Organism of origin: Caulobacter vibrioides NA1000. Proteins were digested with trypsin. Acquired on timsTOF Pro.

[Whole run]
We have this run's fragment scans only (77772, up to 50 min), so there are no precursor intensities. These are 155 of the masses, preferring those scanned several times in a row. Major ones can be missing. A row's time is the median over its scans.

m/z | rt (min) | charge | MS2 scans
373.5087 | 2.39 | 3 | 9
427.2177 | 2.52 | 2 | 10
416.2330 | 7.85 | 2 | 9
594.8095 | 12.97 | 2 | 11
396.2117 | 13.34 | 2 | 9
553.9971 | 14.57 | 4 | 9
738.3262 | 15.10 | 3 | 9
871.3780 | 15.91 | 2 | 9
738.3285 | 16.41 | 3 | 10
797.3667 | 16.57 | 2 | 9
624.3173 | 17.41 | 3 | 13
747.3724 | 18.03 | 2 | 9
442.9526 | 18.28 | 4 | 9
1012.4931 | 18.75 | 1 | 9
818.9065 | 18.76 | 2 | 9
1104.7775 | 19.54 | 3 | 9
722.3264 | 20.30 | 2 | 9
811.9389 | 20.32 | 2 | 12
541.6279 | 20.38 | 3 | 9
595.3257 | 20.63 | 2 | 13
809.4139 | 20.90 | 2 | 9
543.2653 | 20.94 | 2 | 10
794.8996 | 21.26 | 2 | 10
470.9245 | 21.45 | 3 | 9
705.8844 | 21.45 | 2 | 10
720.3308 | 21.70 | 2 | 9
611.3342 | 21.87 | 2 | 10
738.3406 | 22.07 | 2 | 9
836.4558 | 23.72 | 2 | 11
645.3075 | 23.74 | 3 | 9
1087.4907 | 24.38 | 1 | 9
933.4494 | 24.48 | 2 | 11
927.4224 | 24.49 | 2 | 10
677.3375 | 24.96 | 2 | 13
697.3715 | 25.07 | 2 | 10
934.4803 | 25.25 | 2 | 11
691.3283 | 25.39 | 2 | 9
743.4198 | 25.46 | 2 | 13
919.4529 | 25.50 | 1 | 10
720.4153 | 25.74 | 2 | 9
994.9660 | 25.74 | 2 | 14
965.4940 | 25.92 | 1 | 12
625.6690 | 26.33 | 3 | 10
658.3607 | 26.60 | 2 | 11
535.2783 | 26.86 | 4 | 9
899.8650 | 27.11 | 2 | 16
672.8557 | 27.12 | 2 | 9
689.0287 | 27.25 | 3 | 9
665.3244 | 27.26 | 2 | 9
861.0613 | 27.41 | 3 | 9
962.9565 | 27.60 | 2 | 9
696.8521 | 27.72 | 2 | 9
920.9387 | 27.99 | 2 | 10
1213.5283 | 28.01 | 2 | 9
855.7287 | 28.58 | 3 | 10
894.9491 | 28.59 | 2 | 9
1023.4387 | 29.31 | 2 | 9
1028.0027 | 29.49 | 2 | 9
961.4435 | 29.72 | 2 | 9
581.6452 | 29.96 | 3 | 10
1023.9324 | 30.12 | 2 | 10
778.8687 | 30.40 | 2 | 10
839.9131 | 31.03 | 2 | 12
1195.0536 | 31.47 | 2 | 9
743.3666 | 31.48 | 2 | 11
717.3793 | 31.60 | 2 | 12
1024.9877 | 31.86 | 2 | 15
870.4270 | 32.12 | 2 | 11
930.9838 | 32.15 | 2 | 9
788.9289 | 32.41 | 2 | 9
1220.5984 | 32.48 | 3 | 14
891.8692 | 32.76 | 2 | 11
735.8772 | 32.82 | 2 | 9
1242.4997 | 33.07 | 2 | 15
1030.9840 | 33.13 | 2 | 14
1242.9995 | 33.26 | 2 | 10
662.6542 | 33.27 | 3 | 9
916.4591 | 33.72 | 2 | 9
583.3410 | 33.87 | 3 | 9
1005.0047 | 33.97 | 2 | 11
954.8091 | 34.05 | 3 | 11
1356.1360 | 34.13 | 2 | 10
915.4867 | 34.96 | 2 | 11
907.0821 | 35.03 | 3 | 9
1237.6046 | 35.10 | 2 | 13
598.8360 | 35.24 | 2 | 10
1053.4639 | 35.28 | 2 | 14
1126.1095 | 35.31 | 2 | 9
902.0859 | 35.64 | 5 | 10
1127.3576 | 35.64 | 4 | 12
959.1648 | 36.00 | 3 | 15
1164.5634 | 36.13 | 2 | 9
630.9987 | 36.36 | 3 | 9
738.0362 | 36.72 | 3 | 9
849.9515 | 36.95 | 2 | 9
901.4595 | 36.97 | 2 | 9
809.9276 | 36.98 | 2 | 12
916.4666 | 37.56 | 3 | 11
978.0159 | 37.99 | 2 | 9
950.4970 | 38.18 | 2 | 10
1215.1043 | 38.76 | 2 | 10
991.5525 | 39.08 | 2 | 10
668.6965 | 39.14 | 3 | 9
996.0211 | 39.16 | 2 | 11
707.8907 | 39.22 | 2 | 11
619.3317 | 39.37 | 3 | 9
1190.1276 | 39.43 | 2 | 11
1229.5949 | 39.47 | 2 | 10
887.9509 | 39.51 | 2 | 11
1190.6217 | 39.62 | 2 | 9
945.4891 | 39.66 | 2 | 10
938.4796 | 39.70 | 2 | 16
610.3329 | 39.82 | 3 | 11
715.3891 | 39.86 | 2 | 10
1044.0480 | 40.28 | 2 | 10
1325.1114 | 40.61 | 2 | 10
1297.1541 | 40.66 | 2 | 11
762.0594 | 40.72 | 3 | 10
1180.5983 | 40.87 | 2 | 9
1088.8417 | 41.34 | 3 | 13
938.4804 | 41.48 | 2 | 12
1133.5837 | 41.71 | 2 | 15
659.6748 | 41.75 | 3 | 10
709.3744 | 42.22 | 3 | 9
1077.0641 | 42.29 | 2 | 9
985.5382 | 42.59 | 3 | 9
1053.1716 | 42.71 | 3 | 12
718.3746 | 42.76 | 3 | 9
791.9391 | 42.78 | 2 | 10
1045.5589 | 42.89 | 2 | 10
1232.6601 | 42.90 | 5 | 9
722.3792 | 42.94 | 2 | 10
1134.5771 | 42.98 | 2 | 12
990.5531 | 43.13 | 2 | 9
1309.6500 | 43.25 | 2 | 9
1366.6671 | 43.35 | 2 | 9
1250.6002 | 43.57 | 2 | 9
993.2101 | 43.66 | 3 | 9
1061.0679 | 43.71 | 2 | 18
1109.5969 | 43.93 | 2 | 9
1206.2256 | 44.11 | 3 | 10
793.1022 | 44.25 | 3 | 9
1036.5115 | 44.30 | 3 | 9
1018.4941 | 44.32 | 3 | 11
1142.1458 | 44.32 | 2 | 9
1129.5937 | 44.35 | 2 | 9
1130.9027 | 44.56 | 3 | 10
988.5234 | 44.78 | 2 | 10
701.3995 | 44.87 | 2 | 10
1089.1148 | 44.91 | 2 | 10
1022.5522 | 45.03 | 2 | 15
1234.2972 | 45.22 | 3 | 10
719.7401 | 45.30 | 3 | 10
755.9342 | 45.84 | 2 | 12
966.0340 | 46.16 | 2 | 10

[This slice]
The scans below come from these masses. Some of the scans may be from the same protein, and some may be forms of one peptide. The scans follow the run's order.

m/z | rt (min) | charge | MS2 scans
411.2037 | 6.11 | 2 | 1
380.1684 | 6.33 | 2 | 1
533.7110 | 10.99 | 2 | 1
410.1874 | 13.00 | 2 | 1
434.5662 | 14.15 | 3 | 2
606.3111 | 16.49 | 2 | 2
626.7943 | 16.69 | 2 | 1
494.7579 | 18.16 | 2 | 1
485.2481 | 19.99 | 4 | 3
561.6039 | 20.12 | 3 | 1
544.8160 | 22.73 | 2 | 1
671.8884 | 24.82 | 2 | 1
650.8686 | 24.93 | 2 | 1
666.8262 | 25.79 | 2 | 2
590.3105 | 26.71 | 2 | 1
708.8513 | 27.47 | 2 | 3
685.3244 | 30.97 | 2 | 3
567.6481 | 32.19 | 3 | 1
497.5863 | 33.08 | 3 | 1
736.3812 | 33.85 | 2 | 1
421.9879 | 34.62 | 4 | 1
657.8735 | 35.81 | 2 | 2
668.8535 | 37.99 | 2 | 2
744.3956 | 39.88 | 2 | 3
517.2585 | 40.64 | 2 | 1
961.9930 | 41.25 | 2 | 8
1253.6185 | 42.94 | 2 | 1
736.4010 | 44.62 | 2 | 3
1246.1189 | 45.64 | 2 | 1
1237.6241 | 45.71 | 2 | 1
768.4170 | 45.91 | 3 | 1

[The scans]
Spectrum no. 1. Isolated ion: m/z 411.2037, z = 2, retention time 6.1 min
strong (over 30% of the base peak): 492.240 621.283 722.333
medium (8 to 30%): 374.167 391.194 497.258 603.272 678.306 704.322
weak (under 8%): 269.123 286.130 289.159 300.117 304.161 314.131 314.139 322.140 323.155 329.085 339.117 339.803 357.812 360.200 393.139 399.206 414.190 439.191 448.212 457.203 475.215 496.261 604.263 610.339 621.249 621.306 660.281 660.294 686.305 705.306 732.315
Assignments: 304.16 is y2 | 374.17 is y3-NH3 | 391.19 is y3 | 475.22 is y4-NH3 | 492.24 is y4 | 603.27 is y5-H2O | 604.26 is y5-NH3 | 621.28 is y5 | 704.32 is y6-H2O | 705.31 is y6-NH3 | 722.33 is y6
Leading candidate: VTETSER, 0.99
Source protein: Large ribosomal subunit assembly factor BipA (bipA, A0A0H3C6J8)

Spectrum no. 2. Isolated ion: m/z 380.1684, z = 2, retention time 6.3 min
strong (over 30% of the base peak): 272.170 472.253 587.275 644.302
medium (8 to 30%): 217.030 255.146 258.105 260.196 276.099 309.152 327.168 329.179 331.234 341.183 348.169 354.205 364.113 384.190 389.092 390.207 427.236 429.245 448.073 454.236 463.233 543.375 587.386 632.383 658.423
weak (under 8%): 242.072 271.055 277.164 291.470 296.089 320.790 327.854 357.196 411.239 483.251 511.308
Assignments: 255.15 is y2-NH3 | 272.17 is y2 | 384.19 is y3-NH3 | 454.24 is y4-H2O | 472.25 is y4 | 587.28 is y5 | 644.30 is y6
Leading candidate: DGDAEPR, 0.99
Source protein: Ribonuclease, CafA family (CCNA_02426, A0A0H3C9R2)

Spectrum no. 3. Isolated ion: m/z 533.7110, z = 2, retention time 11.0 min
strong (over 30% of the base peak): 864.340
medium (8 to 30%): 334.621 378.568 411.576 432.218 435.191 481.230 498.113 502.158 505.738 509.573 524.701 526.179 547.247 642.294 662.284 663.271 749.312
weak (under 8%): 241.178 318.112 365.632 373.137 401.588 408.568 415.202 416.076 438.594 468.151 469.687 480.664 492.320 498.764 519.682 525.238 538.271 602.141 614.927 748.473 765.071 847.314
Assignments: 318.11 is b3 | 373.14 is int DQE | 415.20 is y3-NH3 | 432.22 is y3 | 502.16 is b5-H2O | 524.70 is prec-H2O 2+ | 547.25 is y4 | 662.28 is y5 | 749.31 is y6 | 847.31 is y7-NH3 | 864.34 is y7
Leading candidate: AMDSN[Deamidated]DQER, 0.98
Source protein: Large ribosomal subunit assembly factor BipA (bipA, A0A0H3C6J8)

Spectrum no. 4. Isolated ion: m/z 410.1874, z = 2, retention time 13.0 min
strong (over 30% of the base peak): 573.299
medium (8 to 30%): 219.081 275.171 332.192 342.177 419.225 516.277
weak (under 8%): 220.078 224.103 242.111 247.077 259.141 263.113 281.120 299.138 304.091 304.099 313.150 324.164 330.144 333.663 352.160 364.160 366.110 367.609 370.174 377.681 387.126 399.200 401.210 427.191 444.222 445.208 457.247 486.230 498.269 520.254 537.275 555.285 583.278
Assignments: 219.08 is a2 | 224.10 is int GPS-H2O | 242.11 is int GPS | 247.08 is b2 | 275.17 is y3 | 304.10 is b3 | 313.15 is int PSGA | 332.19 is y4 | 370.17 is int PSGAG | 401.21 is y5-H2O | 419.23 is y5 | 498.27 is y6-H2O | 516.28 is y6 | 555.29 is y7-H2O | 573.30 is y7
Leading candidate: DMGPSGAGK, 0.99
Source protein: Large ribosomal subunit assembly factor BipA (bipA, A0A0H3C6J8)

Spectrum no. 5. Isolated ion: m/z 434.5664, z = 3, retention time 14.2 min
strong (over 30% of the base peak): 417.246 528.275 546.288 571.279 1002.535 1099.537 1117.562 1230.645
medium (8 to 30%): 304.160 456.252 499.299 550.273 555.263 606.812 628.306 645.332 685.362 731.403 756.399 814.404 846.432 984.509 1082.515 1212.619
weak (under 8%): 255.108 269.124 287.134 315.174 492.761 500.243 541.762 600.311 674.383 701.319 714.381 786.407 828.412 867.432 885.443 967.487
Assignments: 287.13 is y2-NH3 | 304.16 is y2 | 417.25 is y3 | 456.25 is b4 | 492.76 is y8-H2O 2+ | 500.24 is int LDRD | 528.28 is y4-H2O | 546.29 is y4 | 550.27 is y9-H2O 2+ | 571.28 is b5 | 600.31 is a6 | 628.31 is b6 | 674.38 is y5 | 714.38 is y6-NH3 | 731.40 is y6 | 756.40 is b7 | 846.43 is y7 | 867.43 is b8-H2O | 885.44 is b8 | 1002.54 is y8 | 1117.56 is y9 | 1230.65 is y10
Leading candidate: ALDRDGKEIER, 0.99
Source protein: Large ribosomal subunit assembly factor BipA (bipA, A0A0H3C6J8)

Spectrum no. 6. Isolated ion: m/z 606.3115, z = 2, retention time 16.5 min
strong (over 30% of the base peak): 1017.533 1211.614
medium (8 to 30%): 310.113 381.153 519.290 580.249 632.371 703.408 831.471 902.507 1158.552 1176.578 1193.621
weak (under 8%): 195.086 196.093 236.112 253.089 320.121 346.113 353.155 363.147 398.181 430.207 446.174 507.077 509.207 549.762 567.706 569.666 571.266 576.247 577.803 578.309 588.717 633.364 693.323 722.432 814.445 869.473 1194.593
Assignments: 195.09 is b2 | 310.11 is b3 | 353.16 is a4 | 363.15 is b4-H2O | 381.15 is b4 | 509.21 is b5 | 519.29 is y5 | 577.80 is y11 2+ | 578.31 is y11 2+ M+1 | 580.25 is b6 | 632.37 is y6 | 693.32 is b7 | 703.41 is y7 | 814.45 is y8-NH3 | 831.47 is y8 | 902.51 is y9 | 1017.53 is y10 | 1211.61 is prec
Leading candidate: GHDAQALTTAAR, 0.99
Source protein: Ribonuclease, CafA family (CCNA_02426, A0A0H3C9R2)

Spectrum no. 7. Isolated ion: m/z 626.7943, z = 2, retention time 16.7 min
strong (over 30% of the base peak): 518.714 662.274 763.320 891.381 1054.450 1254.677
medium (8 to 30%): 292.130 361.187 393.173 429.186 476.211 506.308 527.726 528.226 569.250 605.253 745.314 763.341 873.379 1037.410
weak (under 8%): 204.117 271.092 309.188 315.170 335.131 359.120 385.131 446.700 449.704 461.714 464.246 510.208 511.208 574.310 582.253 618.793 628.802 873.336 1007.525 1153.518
Assignments: 292.13 is int YQ | 359.12 is int GEN[Deamidated]G | 361.19 is y3 | 476.21 is y4 | 527.73 is y9 2+ | 528.23 is y9 2+ M+1 | 605.25 is y5 | 662.27 is y6 | 745.31 is y7-H2O | 763.32 is y7 | 873.38 is y8-H2O | 891.38 is y8 | 1037.41 is y9-NH3 | 1054.45 is y9 | 1153.52 is y10
Leading candidate: VVYQTGEN[Deamidated]GER, 0.99
Source protein: Large ribosomal subunit assembly factor BipA (bipA, A0A0H3C6J8)

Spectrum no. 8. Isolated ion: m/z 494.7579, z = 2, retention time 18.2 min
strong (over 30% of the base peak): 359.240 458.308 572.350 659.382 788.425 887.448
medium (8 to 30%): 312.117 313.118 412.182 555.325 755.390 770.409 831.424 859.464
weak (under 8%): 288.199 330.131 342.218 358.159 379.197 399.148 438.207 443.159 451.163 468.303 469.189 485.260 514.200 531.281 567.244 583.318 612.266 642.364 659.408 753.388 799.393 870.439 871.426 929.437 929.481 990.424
Assignments: 288.20 is y2 | 312.12 is b3-H2O | 330.13 is b3 | 342.22 is y3-NH3 | 359.24 is y3 | 399.15 is b4-H2O | 458.31 is y4 | 555.33 is y5-NH3 | 572.35 is y5 | 612.27 is b6-H2O | 659.38 is y6 | 770.41 is y7-H2O | 788.43 is y7 | 859.46 is y8
Leading candidate: EAESNVAIR, 0.99
Source protein: Large ribosomal subunit assembly factor BipA (bipA, A0A0H3C6J8)

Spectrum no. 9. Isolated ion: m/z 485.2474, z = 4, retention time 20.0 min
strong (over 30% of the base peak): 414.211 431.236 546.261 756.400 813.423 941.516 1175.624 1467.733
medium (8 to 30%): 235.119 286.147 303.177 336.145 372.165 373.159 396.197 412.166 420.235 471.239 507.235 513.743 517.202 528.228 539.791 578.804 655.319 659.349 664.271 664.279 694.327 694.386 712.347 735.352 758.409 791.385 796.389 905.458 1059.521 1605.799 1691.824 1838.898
Assignments: 235.12 is int PH | 303.18 is y2 | 372.17 is int FSH | 414.21 is y3-NH3 | 420.24 is int PHKG | 431.24 is y3 | 471.24 is b4 | 517.20 is int SHYE | 539.79 is y9 2+ | 546.26 is y4 | 659.35 is y5 | 756.40 is y6 | 796.39 is y7-NH3 | 813.42 is y7 | 941.52 is y8 | 1175.62 is y10 | 1467.73 is y12 | 1691.82 is y14 | 1838.90 is y15
Leading candidate: VFSHYEPHKGPIDQQR, 0.99
Source protein: Large ribosomal subunit assembly factor BipA (bipA, A0A0H3C6J8)

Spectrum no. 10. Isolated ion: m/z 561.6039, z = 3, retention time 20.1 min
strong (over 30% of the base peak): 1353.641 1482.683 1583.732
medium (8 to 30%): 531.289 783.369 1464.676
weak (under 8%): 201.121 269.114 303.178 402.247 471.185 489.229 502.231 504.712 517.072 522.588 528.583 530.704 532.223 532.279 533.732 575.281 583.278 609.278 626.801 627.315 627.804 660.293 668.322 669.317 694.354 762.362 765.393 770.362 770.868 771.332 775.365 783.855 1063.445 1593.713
Compared with scan 1, this peptide measures about 861.40 Da heavier. Moved by the same mass: that scan's y4 to 1353.64 (y12 here), y5 to 1482.68 (y13 here), y6 to 1583.73 (y14 here).
Assignments: 201.12 is b2 | 303.18 is y3 | 402.25 is y4 | 528.58 is y14 3+ | 531.29 is y5 | 626.80 is y11 2+ | 668.32 is y12-H2O 2+ | 694.35 is y6 | 765.39 is y7 | 783.37 is y14-H2O 2+ | 783.86 is y14-NH3 2+ | 1353.64 is y12 | 1464.68 is y13-H2O | 1482.68 is y13 | 1583.73 is y14
Leading candidate: VTETSERDAYEVAGR, 0.99
Source protein: Large ribosomal subunit assembly factor BipA (bipA, A0A0H3C6J8)

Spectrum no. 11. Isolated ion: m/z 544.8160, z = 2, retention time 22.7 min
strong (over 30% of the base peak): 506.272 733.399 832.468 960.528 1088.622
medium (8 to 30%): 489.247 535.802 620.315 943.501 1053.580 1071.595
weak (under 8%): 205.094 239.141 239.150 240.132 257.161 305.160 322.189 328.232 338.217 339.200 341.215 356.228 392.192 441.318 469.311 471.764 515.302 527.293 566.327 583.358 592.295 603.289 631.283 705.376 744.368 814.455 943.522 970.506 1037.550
Assignments: 239.15 is b2-H2O | 240.13 is b2-NH3 | 257.16 is b2 | 305.16 is y2-NH3 | 322.19 is y2 | 328.23 is a3 | 338.22 is b3-H2O | 339.20 is b3-NH3 | 341.22 is int QVL | 356.23 is b3 | 392.19 is y3-NH3 | 441.32 is a4 | 469.31 is b4 | 471.76 is y8-H2O 2+ | 489.25 is y4-NH3 | 506.27 is y4 | 566.33 is b5-NH3 | 583.36 is b5 | 603.29 is y5-NH3 | 620.32 is y5 | 733.40 is y6 | 814.46 is y7-H2O | 832.47 is y7 | 943.50 is y8-NH3 | 960.53 is y8 | 1088.62 is prec
Leading candidate: KQVLNPSFR, 0.99
Source protein: Large ribosomal subunit assembly factor BipA (bipA, A0A0H3C6J8)

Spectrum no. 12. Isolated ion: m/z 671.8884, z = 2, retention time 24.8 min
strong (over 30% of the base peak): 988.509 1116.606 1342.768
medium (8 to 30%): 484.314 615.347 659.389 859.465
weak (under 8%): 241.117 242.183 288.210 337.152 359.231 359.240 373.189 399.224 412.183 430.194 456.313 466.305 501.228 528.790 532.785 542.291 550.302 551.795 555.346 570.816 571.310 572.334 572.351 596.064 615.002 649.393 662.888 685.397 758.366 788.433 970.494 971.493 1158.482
Relative to scan 8, the neutral mass is about 354.26 Da heavier. Shared peaks include that scan's y3, y5, y6, y7 and y8.
Assignments: 359.24 is y3 | 430.19 is int ESNV | 466.31 is b4-H2O | 484.31 is b4 | 555.35 is b5 | 572.35 is y5 | 615.35 is y11 2+ | 659.39 is y6 | 662.89 is prec-H2O 2+ | 788.43 is y7 | 859.47 is y8 | 970.49 is y9-H2O | 971.49 is y9-NH3 | 988.51 is y9 | 1116.61 is y10 | 1342.77 is prec
Leading candidate: LLKEAESNVAIR, 0.99
Source protein: Large ribosomal subunit assembly factor BipA (bipA, A0A0H3C6J8)

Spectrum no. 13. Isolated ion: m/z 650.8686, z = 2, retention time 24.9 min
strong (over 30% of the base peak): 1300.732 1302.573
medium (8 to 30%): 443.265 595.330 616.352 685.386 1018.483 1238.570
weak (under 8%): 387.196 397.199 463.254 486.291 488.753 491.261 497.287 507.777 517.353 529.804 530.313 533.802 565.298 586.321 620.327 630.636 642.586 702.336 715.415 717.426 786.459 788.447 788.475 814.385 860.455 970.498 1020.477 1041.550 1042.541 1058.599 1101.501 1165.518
Assignments: 486.29 is y10 2+ | 529.80 is y11 2+ | 586.32 is b6 | 616.35 is y6 | 685.39 is b7 | 715.42 is y7 | 786.46 is y8 | 970.50 is b10 | 1041.55 is b11 | 1058.60 is y11 | 1300.73 is prec
Leading candidate: IESGKAVPGMAIK, 0.99
Source protein: Large ribosomal subunit assembly factor BipA (bipA, A0A0H3C6J8)

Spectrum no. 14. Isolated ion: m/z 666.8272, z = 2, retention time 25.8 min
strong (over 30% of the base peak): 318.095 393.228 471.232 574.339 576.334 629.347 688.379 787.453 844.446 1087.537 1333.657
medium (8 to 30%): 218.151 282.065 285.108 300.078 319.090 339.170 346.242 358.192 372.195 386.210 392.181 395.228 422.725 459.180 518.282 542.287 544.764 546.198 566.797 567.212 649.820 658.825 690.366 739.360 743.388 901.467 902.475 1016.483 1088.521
Assignments: 218.15 is y2 | 300.08 is b3-H2O | 318.10 is b3 | 346.24 is y3 | 546.20 is b5 | 574.34 is y5 | 688.38 is y6 | 787.45 is y7 | 902.48 is y8
Leading candidate: SDDLDVNPMKAK, 0.99
Source protein: Large ribosomal subunit assembly factor BipA (bipA, A0A0H3C6J8)

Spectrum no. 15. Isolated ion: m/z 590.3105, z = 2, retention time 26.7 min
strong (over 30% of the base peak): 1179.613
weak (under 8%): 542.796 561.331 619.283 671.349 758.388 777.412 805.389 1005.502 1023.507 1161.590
Assignments: 561.33 is y5 | 619.28 is b5 | 805.39 is b7 | 1005.50 is b9 | 1023.51 is y9 | 1179.61 is prec
Leading candidate: REGFEVSISR, 0.90
Source protein: Large ribosomal subunit assembly factor BipA (bipA, A0A0H3C6J8)

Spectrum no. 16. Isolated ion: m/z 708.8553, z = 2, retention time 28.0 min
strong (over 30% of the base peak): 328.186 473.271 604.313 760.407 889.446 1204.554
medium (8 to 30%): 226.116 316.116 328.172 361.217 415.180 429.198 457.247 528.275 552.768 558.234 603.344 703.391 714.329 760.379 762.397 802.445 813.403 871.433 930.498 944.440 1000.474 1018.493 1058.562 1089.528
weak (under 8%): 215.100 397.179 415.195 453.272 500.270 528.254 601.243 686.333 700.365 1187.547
Assignments: 316.12 is int DAE | 328.17 is int VMP | 328.19 is b3 | 415.18 is int VDAE | 473.27 is y4 | 500.27 is a5 | 528.28 is b5 | 604.31 is y5 | 686.33 is a7 | 703.39 is y6 | 714.33 is b7 | 760.41 is y7 | 813.40 is b8 | 871.43 is y8-H2O | 889.45 is y8 | 944.44 is b9 | 1000.47 is y9-H2O | 1018.49 is y9 | 1089.53 is y10 | 1187.55 is y11-NH3 | 1204.55 is y11
Leading candidate: LVDAEEGVMPQTK, 0.99
Source protein: Large ribosomal subunit assembly factor BipA (bipA, A0A0H3C6J8)

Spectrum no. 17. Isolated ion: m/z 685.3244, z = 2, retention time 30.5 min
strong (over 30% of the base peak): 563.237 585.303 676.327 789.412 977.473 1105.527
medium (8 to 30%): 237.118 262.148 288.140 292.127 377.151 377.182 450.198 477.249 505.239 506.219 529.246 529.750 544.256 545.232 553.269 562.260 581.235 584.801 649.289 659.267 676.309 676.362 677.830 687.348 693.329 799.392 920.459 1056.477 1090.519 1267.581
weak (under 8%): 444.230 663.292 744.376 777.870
Assignments: 262.15 is y2 | 292.13 is int YQ | 377.18 is y3 | 450.20 is b4 | 506.22 is y4 | 544.26 is y10-H2O 2+ | 545.23 is y5-H2O | 553.27 is y10 2+ | 563.24 is y5 | 581.24 is b5 | 676.31 is b6-H2O | 676.33 is y6 | 789.41 is y7 | 920.46 is y8 | 977.47 is y9 | 1105.53 is y10
Leading candidate: TYQGMIIGEN[Deamidated]SR, 0.98
Source protein: Large ribosomal subunit assembly factor BipA (bipA, A0A0H3C6J8)

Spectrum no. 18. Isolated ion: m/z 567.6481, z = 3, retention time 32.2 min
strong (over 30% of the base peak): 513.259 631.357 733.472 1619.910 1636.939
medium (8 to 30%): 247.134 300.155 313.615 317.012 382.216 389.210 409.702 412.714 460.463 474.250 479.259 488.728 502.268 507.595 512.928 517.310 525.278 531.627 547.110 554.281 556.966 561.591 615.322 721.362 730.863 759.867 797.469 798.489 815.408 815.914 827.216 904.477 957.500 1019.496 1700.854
Assignments: 389.21 is y3 | 474.25 is b4 | 479.26 is b8 2+ | 517.31 is y4 | 554.28 is b5-NH3 | 631.36 is y5 | 733.47 is b7-CH4SO | 797.47 is b7 | 904.48 is y7 | 957.50 is b8
Leading candidate: M[Oxidation]GLRPILC[Carbamidomethyl]INKVDR, 0.90
Source protein: Large ribosomal subunit assembly factor BipA (bipA, A0A0H3C6J8)

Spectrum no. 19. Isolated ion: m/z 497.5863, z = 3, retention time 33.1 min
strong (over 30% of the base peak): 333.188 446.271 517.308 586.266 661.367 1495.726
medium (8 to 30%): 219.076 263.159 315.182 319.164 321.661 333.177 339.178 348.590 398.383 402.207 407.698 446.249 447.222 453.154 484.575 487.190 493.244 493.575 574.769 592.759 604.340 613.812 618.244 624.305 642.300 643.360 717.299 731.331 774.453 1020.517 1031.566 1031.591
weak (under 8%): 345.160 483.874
Assignments: 315.18 is y3-H2O | 333.19 is y3 | 446.27 is y4 | 487.19 is int FSHD | 517.31 is y5 | 586.27 is b5 | 604.34 is y6 | 613.81 is y12-H2O 2+ | 643.36 is y7-H2O | 661.37 is y7 | 717.30 is b6 | 774.45 is y8 | 1020.52 is y10
Leading candidate: VFSHDMIGSALASR, 0.99
Source protein: UPF0178 protein CCNA_01273 (CCNA_01273, B8H4A1)

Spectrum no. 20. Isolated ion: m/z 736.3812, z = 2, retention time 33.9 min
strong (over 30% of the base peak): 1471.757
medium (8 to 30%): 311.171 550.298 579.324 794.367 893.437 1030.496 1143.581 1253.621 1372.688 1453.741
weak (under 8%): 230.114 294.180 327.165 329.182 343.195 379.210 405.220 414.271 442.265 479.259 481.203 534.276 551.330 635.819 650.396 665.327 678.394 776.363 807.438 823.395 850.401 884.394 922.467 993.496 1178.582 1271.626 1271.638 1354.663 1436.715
Assignments: -
Leading candidate: unknown

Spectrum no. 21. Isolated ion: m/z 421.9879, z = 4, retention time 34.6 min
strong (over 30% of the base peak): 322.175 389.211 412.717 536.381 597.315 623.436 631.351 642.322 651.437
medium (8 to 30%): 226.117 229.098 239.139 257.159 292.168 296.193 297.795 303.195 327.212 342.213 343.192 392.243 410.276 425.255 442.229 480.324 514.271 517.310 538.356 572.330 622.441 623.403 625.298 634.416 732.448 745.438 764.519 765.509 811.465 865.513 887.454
Compared with scan 18, this peptide measures about 16.00 Da lighter. Recurring here: that scan's y3, y4 and y5.
Assignments: 389.21 is y3 | 517.31 is y4 | 631.35 is y5 | 887.45 is y7-NH3
Leading candidate: MGLRPILC[Carbamidomethyl]INKVDR, 0.60
Source protein: Large ribosomal subunit assembly factor BipA (bipA, A0A0H3C6J8), if the peptide is right

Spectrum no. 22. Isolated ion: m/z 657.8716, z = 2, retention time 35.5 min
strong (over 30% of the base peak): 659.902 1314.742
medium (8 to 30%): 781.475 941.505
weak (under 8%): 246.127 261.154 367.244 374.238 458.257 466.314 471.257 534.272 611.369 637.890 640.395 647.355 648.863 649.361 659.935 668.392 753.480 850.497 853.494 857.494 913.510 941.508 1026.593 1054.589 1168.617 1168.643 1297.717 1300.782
Assignments: 261.15 is y2 | 367.24 is int LRP | 374.24 is y3 | 458.26 is b4 | 471.26 is b8 2+ | 534.27 is y4 | 640.40 is a6 | 647.36 is y5 | 648.86 is prec-H2O 2+ | 649.36 is prec-NH3 2+ | 668.39 is b6 | 753.48 is a7 | 781.48 is b7 | 857.49 is y7 | 913.51 is a8 | 941.51 is b8 | 1026.59 is a9 | 1054.59 is b9 | 1168.64 is b10 | 1314.74 is prec
Leading candidate: MGLRPILC[Carbamidomethyl]INK, 0.99
Source protein: Large ribosomal subunit assembly factor BipA (bipA, A0A0H3C6J8)

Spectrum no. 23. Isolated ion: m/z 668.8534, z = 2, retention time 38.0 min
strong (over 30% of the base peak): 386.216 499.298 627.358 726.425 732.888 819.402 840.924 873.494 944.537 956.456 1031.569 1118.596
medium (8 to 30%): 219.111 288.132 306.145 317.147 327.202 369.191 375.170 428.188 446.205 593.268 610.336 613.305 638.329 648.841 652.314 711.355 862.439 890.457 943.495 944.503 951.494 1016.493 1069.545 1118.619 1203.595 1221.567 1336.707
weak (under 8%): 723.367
Assignments: 219.11 is b2 | 288.13 is b3-H2O | 306.15 is b3 | 369.19 is y4-NH3 | 375.17 is b4-H2O | 386.22 is y4 | 446.21 is b5-H2O | 499.30 is y5 | 593.27 is b6-H2O | 610.34 is y6-NH3 | 627.36 is y6 | 726.43 is y7 | 873.49 is y8 | 944.54 is y9 | 951.49 is b9 | 1031.57 is y10 | 1118.60 is y11 | 1336.71 is prec
Leading candidate: AFSSAFVQLPGGR, 0.99
Source protein: Ribonuclease, CafA family (CCNA_02426, A0A0H3C9R2)
Probable co-eluting peptide: NLVSEPANILHPEEFAAR (3+), giving 327.20 is b3 | 819.40 is y7 | 956.46 is y8 | 1069.55 is y9

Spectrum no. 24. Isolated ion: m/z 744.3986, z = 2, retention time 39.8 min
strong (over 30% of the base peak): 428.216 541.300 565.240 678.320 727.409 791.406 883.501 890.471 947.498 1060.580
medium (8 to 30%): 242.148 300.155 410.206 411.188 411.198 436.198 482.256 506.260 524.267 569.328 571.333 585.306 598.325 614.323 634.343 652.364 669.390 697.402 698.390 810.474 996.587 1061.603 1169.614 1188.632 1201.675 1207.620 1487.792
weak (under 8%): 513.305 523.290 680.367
Assignments: 242.15 is int LQ | 300.16 is b3 | 410.21 is b4-H2O | 411.19 is b4-NH3 | 428.22 is b4 | 436.20 is y3 | 513.31 is a5 | 523.29 is b5-H2O | 524.27 is b5-NH3 | 541.30 is b5 | 565.24 is y4 | 598.33 is b6 | 614.32 is y5-CH4SO | 678.32 is y5 | 680.37 is b7-NH3 | 727.41 is y6-CH4SO | 791.41 is y6 | 810.47 is b8 | 883.50 is y8-CH4SO | 890.47 is y7 | 947.50 is y8 | 996.59 is y9-CH4SO | 1060.58 is y9 | 1188.63 is y10 | 1487.79 is prec
Leading candidate: GELQLGVLIENM[Oxidation]R, 0.99
Source protein: Large ribosomal subunit assembly factor BipA (bipA, A0A0H3C6J8)

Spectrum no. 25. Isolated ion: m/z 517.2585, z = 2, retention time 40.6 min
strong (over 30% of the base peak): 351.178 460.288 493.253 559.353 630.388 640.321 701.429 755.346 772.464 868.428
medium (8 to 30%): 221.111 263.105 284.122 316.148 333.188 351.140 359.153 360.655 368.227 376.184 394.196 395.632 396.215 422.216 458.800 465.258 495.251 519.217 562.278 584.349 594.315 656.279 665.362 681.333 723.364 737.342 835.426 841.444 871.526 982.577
Assignments: 263.11 is int FD | 351.18 is b3 | 376.18 is y3-H2O | 394.20 is y3 | 422.22 is b4 | 465.26 is a5 | 493.25 is b5 | 640.32 is b6 | 737.34 is b7-H2O | 755.35 is b7 | 868.43 is b8
Leading candidate: VHNAAFDLF, 0.99
Source protein: Large ribosomal subunit assembly factor BipA (bipA, A0A0H3C6J8)

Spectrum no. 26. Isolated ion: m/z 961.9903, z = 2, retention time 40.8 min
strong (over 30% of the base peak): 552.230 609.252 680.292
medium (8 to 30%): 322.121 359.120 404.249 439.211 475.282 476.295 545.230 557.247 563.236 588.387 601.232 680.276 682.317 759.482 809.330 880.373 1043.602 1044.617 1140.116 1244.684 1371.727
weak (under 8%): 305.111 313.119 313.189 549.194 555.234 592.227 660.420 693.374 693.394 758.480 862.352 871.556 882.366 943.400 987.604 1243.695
Assignments: 313.19 is int AIAG | 359.12 is int DDGA | 404.25 is y4 | 475.28 is y5 | 552.23 is b5 | 592.23 is b6-NH3 | 609.25 is b6 | 680.29 is b7 | 758.48 is y8 | 809.33 is b8 | 862.35 is b9-H2O | 871.56 is y9 | 880.37 is b9 | 1043.60 is y11 | 1243.70 is y13 | 1371.73 is y15
Leading candidate: [Gln->pyro-Glu]-QPIDDGAEAGDIVAIAGLSK, 0.90
Source protein: Large ribosomal subunit assembly factor BipA (bipA, A0A0H3C6J8)

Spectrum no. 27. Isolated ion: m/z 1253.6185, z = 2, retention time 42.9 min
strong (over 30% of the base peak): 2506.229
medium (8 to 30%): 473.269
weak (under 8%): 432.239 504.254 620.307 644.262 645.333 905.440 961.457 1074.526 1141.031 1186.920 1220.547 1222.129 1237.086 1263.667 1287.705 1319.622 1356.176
Assignments: 473.27 is y4 | 620.31 is y5 | 645.33 is b6 | 905.44 is y8 | 961.46 is b9 | 1074.53 is b10 | 1220.55 is y11 | 1319.62 is y12 | 2506.23 is prec
Leading candidate: ILGM[Oxidation]VDGC[Carbamidomethyl]VLLVDAEEGVM[Oxidation]PQTK, 0.90
Source protein: Large ribosomal subunit assembly factor BipA (bipA, A0A0H3C6J8)

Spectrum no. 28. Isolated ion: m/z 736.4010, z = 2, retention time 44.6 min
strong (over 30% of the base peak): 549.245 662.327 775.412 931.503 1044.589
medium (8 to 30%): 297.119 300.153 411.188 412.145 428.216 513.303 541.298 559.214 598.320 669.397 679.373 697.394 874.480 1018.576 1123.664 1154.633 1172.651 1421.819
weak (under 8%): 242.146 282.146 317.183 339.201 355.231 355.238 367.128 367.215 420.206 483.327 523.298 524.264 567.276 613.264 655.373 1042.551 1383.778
Against scan 24, this peptide measures about 16.00 Da lighter. Shared peaks include that scan's b3, b4, b5 and b6. Shifted by that mass: that scan's y3 to 420.21, y4 to 549.25, y5 to 662.33, y6 to 775.41, y7 to 874.48.
Assignments: 282.15 is b3-H2O | 300.15 is b3 | 355.23 is int LQL | 411.19 is b4-NH3 | 420.21 is y3 | 428.22 is b4 | 513.30 is a5 | 524.26 is b5-NH3 | 541.30 is b5 | 549.25 is y4 | 598.32 is b6 | 662.33 is y5 | 669.40 is a7 | 679.37 is b7-H2O | 697.39 is b7 | 775.41 is y6 | 874.48 is y7 | 931.50 is y8 | 1044.59 is y9 | 1154.63 is y10-H2O | 1172.65 is y10
Leading candidate: GELQLGVLIENMR, 0.99
Source protein: Large ribosomal subunit assembly factor BipA (bipA, A0A0H3C6J8)

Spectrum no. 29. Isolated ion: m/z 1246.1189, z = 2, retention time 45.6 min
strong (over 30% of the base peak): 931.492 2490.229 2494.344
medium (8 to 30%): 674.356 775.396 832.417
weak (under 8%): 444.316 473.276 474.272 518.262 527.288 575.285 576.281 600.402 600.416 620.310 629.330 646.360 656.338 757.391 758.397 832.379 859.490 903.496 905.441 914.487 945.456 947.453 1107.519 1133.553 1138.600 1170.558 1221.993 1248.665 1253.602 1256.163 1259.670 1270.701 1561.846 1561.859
Assignments: 473.28 is y4 | 620.31 is y5 | 629.33 is b6 | 758.40 is y7-H2O | 905.44 is y8 | 945.46 is b9 | 1270.70 is b12 | 2490.23 is prec
Leading candidate: ILGMVDGC[Carbamidomethyl]VLLVDAEEGVM[Oxidation]PQTK picked at isotope +1, 0.90
Source protein: Large ribosomal subunit assembly factor BipA (bipA, A0A0H3C6J8)

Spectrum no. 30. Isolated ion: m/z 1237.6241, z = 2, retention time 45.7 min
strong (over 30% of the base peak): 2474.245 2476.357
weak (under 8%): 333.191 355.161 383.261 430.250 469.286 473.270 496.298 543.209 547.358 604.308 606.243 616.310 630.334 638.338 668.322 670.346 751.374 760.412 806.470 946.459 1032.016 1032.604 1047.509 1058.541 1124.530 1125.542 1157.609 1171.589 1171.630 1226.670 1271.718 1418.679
Relative to scan 16, this peptide measures about 1057.54 Da heavier. Recurring here: scan 16's y4, y5 and y7.
Assignments: 473.27 is y4 | 496.30 is b5-H2O | 604.31 is y5 | 760.41 is y7 | 1058.54 is b10 | 1124.53 is y21 2+ | 1171.63 is b11 | 2474.25 is prec
Leading candidate: ILGMVDGC[Carbamidomethyl]VLLVDAEEGVMPQTK, 0.90
Source protein: Large ribosomal subunit assembly factor BipA (bipA, A0A0H3C6J8)

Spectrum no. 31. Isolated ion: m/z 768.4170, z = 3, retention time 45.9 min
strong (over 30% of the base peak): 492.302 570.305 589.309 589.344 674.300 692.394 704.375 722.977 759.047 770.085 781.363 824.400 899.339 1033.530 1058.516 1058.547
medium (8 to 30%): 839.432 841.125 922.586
Assignments: 570.31 is b10-H2O 2+ | 589.34 is y5 | 692.39 is b12 2+ | 704.38 is y6 | 1033.53 is y9 | 1058.55 is b9
Leading candidate: KDEPFQILSVLIESDPFLGR, 0.90
Source protein: Large ribosomal subunit assembly factor BipA (bipA, A0A0H3C6J8)

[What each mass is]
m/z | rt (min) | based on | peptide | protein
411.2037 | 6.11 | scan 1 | VTETSER | bipA
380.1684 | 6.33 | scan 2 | DGDAEPR | Ribonuclease, CafA family (A0A0H3C9R2)
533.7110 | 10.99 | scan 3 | AMDSN[Deamidated]DQER | bipA
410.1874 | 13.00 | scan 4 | DMGPSGAGK | bipA
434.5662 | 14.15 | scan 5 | ALDRDGKEIER | bipA
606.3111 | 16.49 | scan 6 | GHDAQALTTAAR | Ribonuclease, CafA family (A0A0H3C9R2)
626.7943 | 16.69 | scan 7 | VVYQTGEN[Deamidated]GER | bipA
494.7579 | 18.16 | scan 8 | EAESNVAIR | bipA
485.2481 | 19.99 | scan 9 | VFSHYEPHKGPIDQQR | bipA
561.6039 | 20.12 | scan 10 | VTETSERDAYEVAGR | bipA
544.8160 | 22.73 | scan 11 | KQVLNPSFR | bipA
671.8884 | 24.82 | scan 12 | LLKEAESNVAIR | bipA
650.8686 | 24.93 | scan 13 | IESGKAVPGMAIK | bipA
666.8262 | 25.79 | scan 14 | SDDLDVNPMKAK | bipA
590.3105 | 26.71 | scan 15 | REGFEVSISR | bipA
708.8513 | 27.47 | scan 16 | LVDAEEGVMPQTK | bipA
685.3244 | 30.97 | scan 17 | TYQGMIIGEN[Deamidated]SR | bipA
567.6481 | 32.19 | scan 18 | M[Oxidation]GLRPILC[Carbamidomethyl]INKVDR | bipA
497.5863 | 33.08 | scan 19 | VFSHDMIGSALASR | CCNA_01273
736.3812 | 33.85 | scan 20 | unknown | -
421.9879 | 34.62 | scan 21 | MGLRPILC[Carbamidomethyl]INKVDR (uncertain) | bipA, if the peptide is right
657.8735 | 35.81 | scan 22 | MGLRPILC[Carbamidomethyl]INK | bipA
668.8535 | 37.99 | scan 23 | AFSSAFVQLPGGR | Ribonuclease, CafA family (A0A0H3C9R2)
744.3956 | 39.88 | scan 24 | GELQLGVLIENM[Oxidation]R | bipA
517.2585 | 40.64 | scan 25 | VHNAAFDLF | bipA
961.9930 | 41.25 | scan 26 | [Gln->pyro-Glu]-QPIDDGAEAGDIVAIAGLSK | bipA
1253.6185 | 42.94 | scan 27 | ILGM[Oxidation]VDGC[Carbamidomethyl]VLLVDAEEGVM[Oxidation]PQTK | bipA
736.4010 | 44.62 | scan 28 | GELQLGVLIENMR | bipA
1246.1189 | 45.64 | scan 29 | ILGMVDGC[Carbamidomethyl]VLLVDAEEGVM[Oxidation]PQTK picked at isotope +1 | bipA
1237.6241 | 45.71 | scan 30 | ILGMVDGC[Carbamidomethyl]VLLVDAEEGVMPQTK | bipA
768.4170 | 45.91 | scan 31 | KDEPFQILSVLIESDPFLGR | bipA

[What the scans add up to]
- Scans 1, 3, 4, 5, 7, 8, 9, 10, 11, 12, 13, 14, 15, 16, 17, 18, 22, 24, 25, 26, 27, 28, 29, 30 and 31: 22 peptides of Large ribosomal subunit assembly factor BipA (bipA, A0A0H3C6J8). These scans cover residues 40-48, 90-112, 121-134, 142-150, 205-224, 230-253, 268-287, 341-390, 393-403, 435-443, 475-490, 524-547 and 595-603 of its 610 residues. Scan 21 may belong here too.
- Scans 2, 6 and 23: 3 peptides of Ribonuclease, CafA family (CCNA_02426, A0A0H3C9R2). These scans cover residues 60-72, 228-239 and 279-285 of its 353 residues.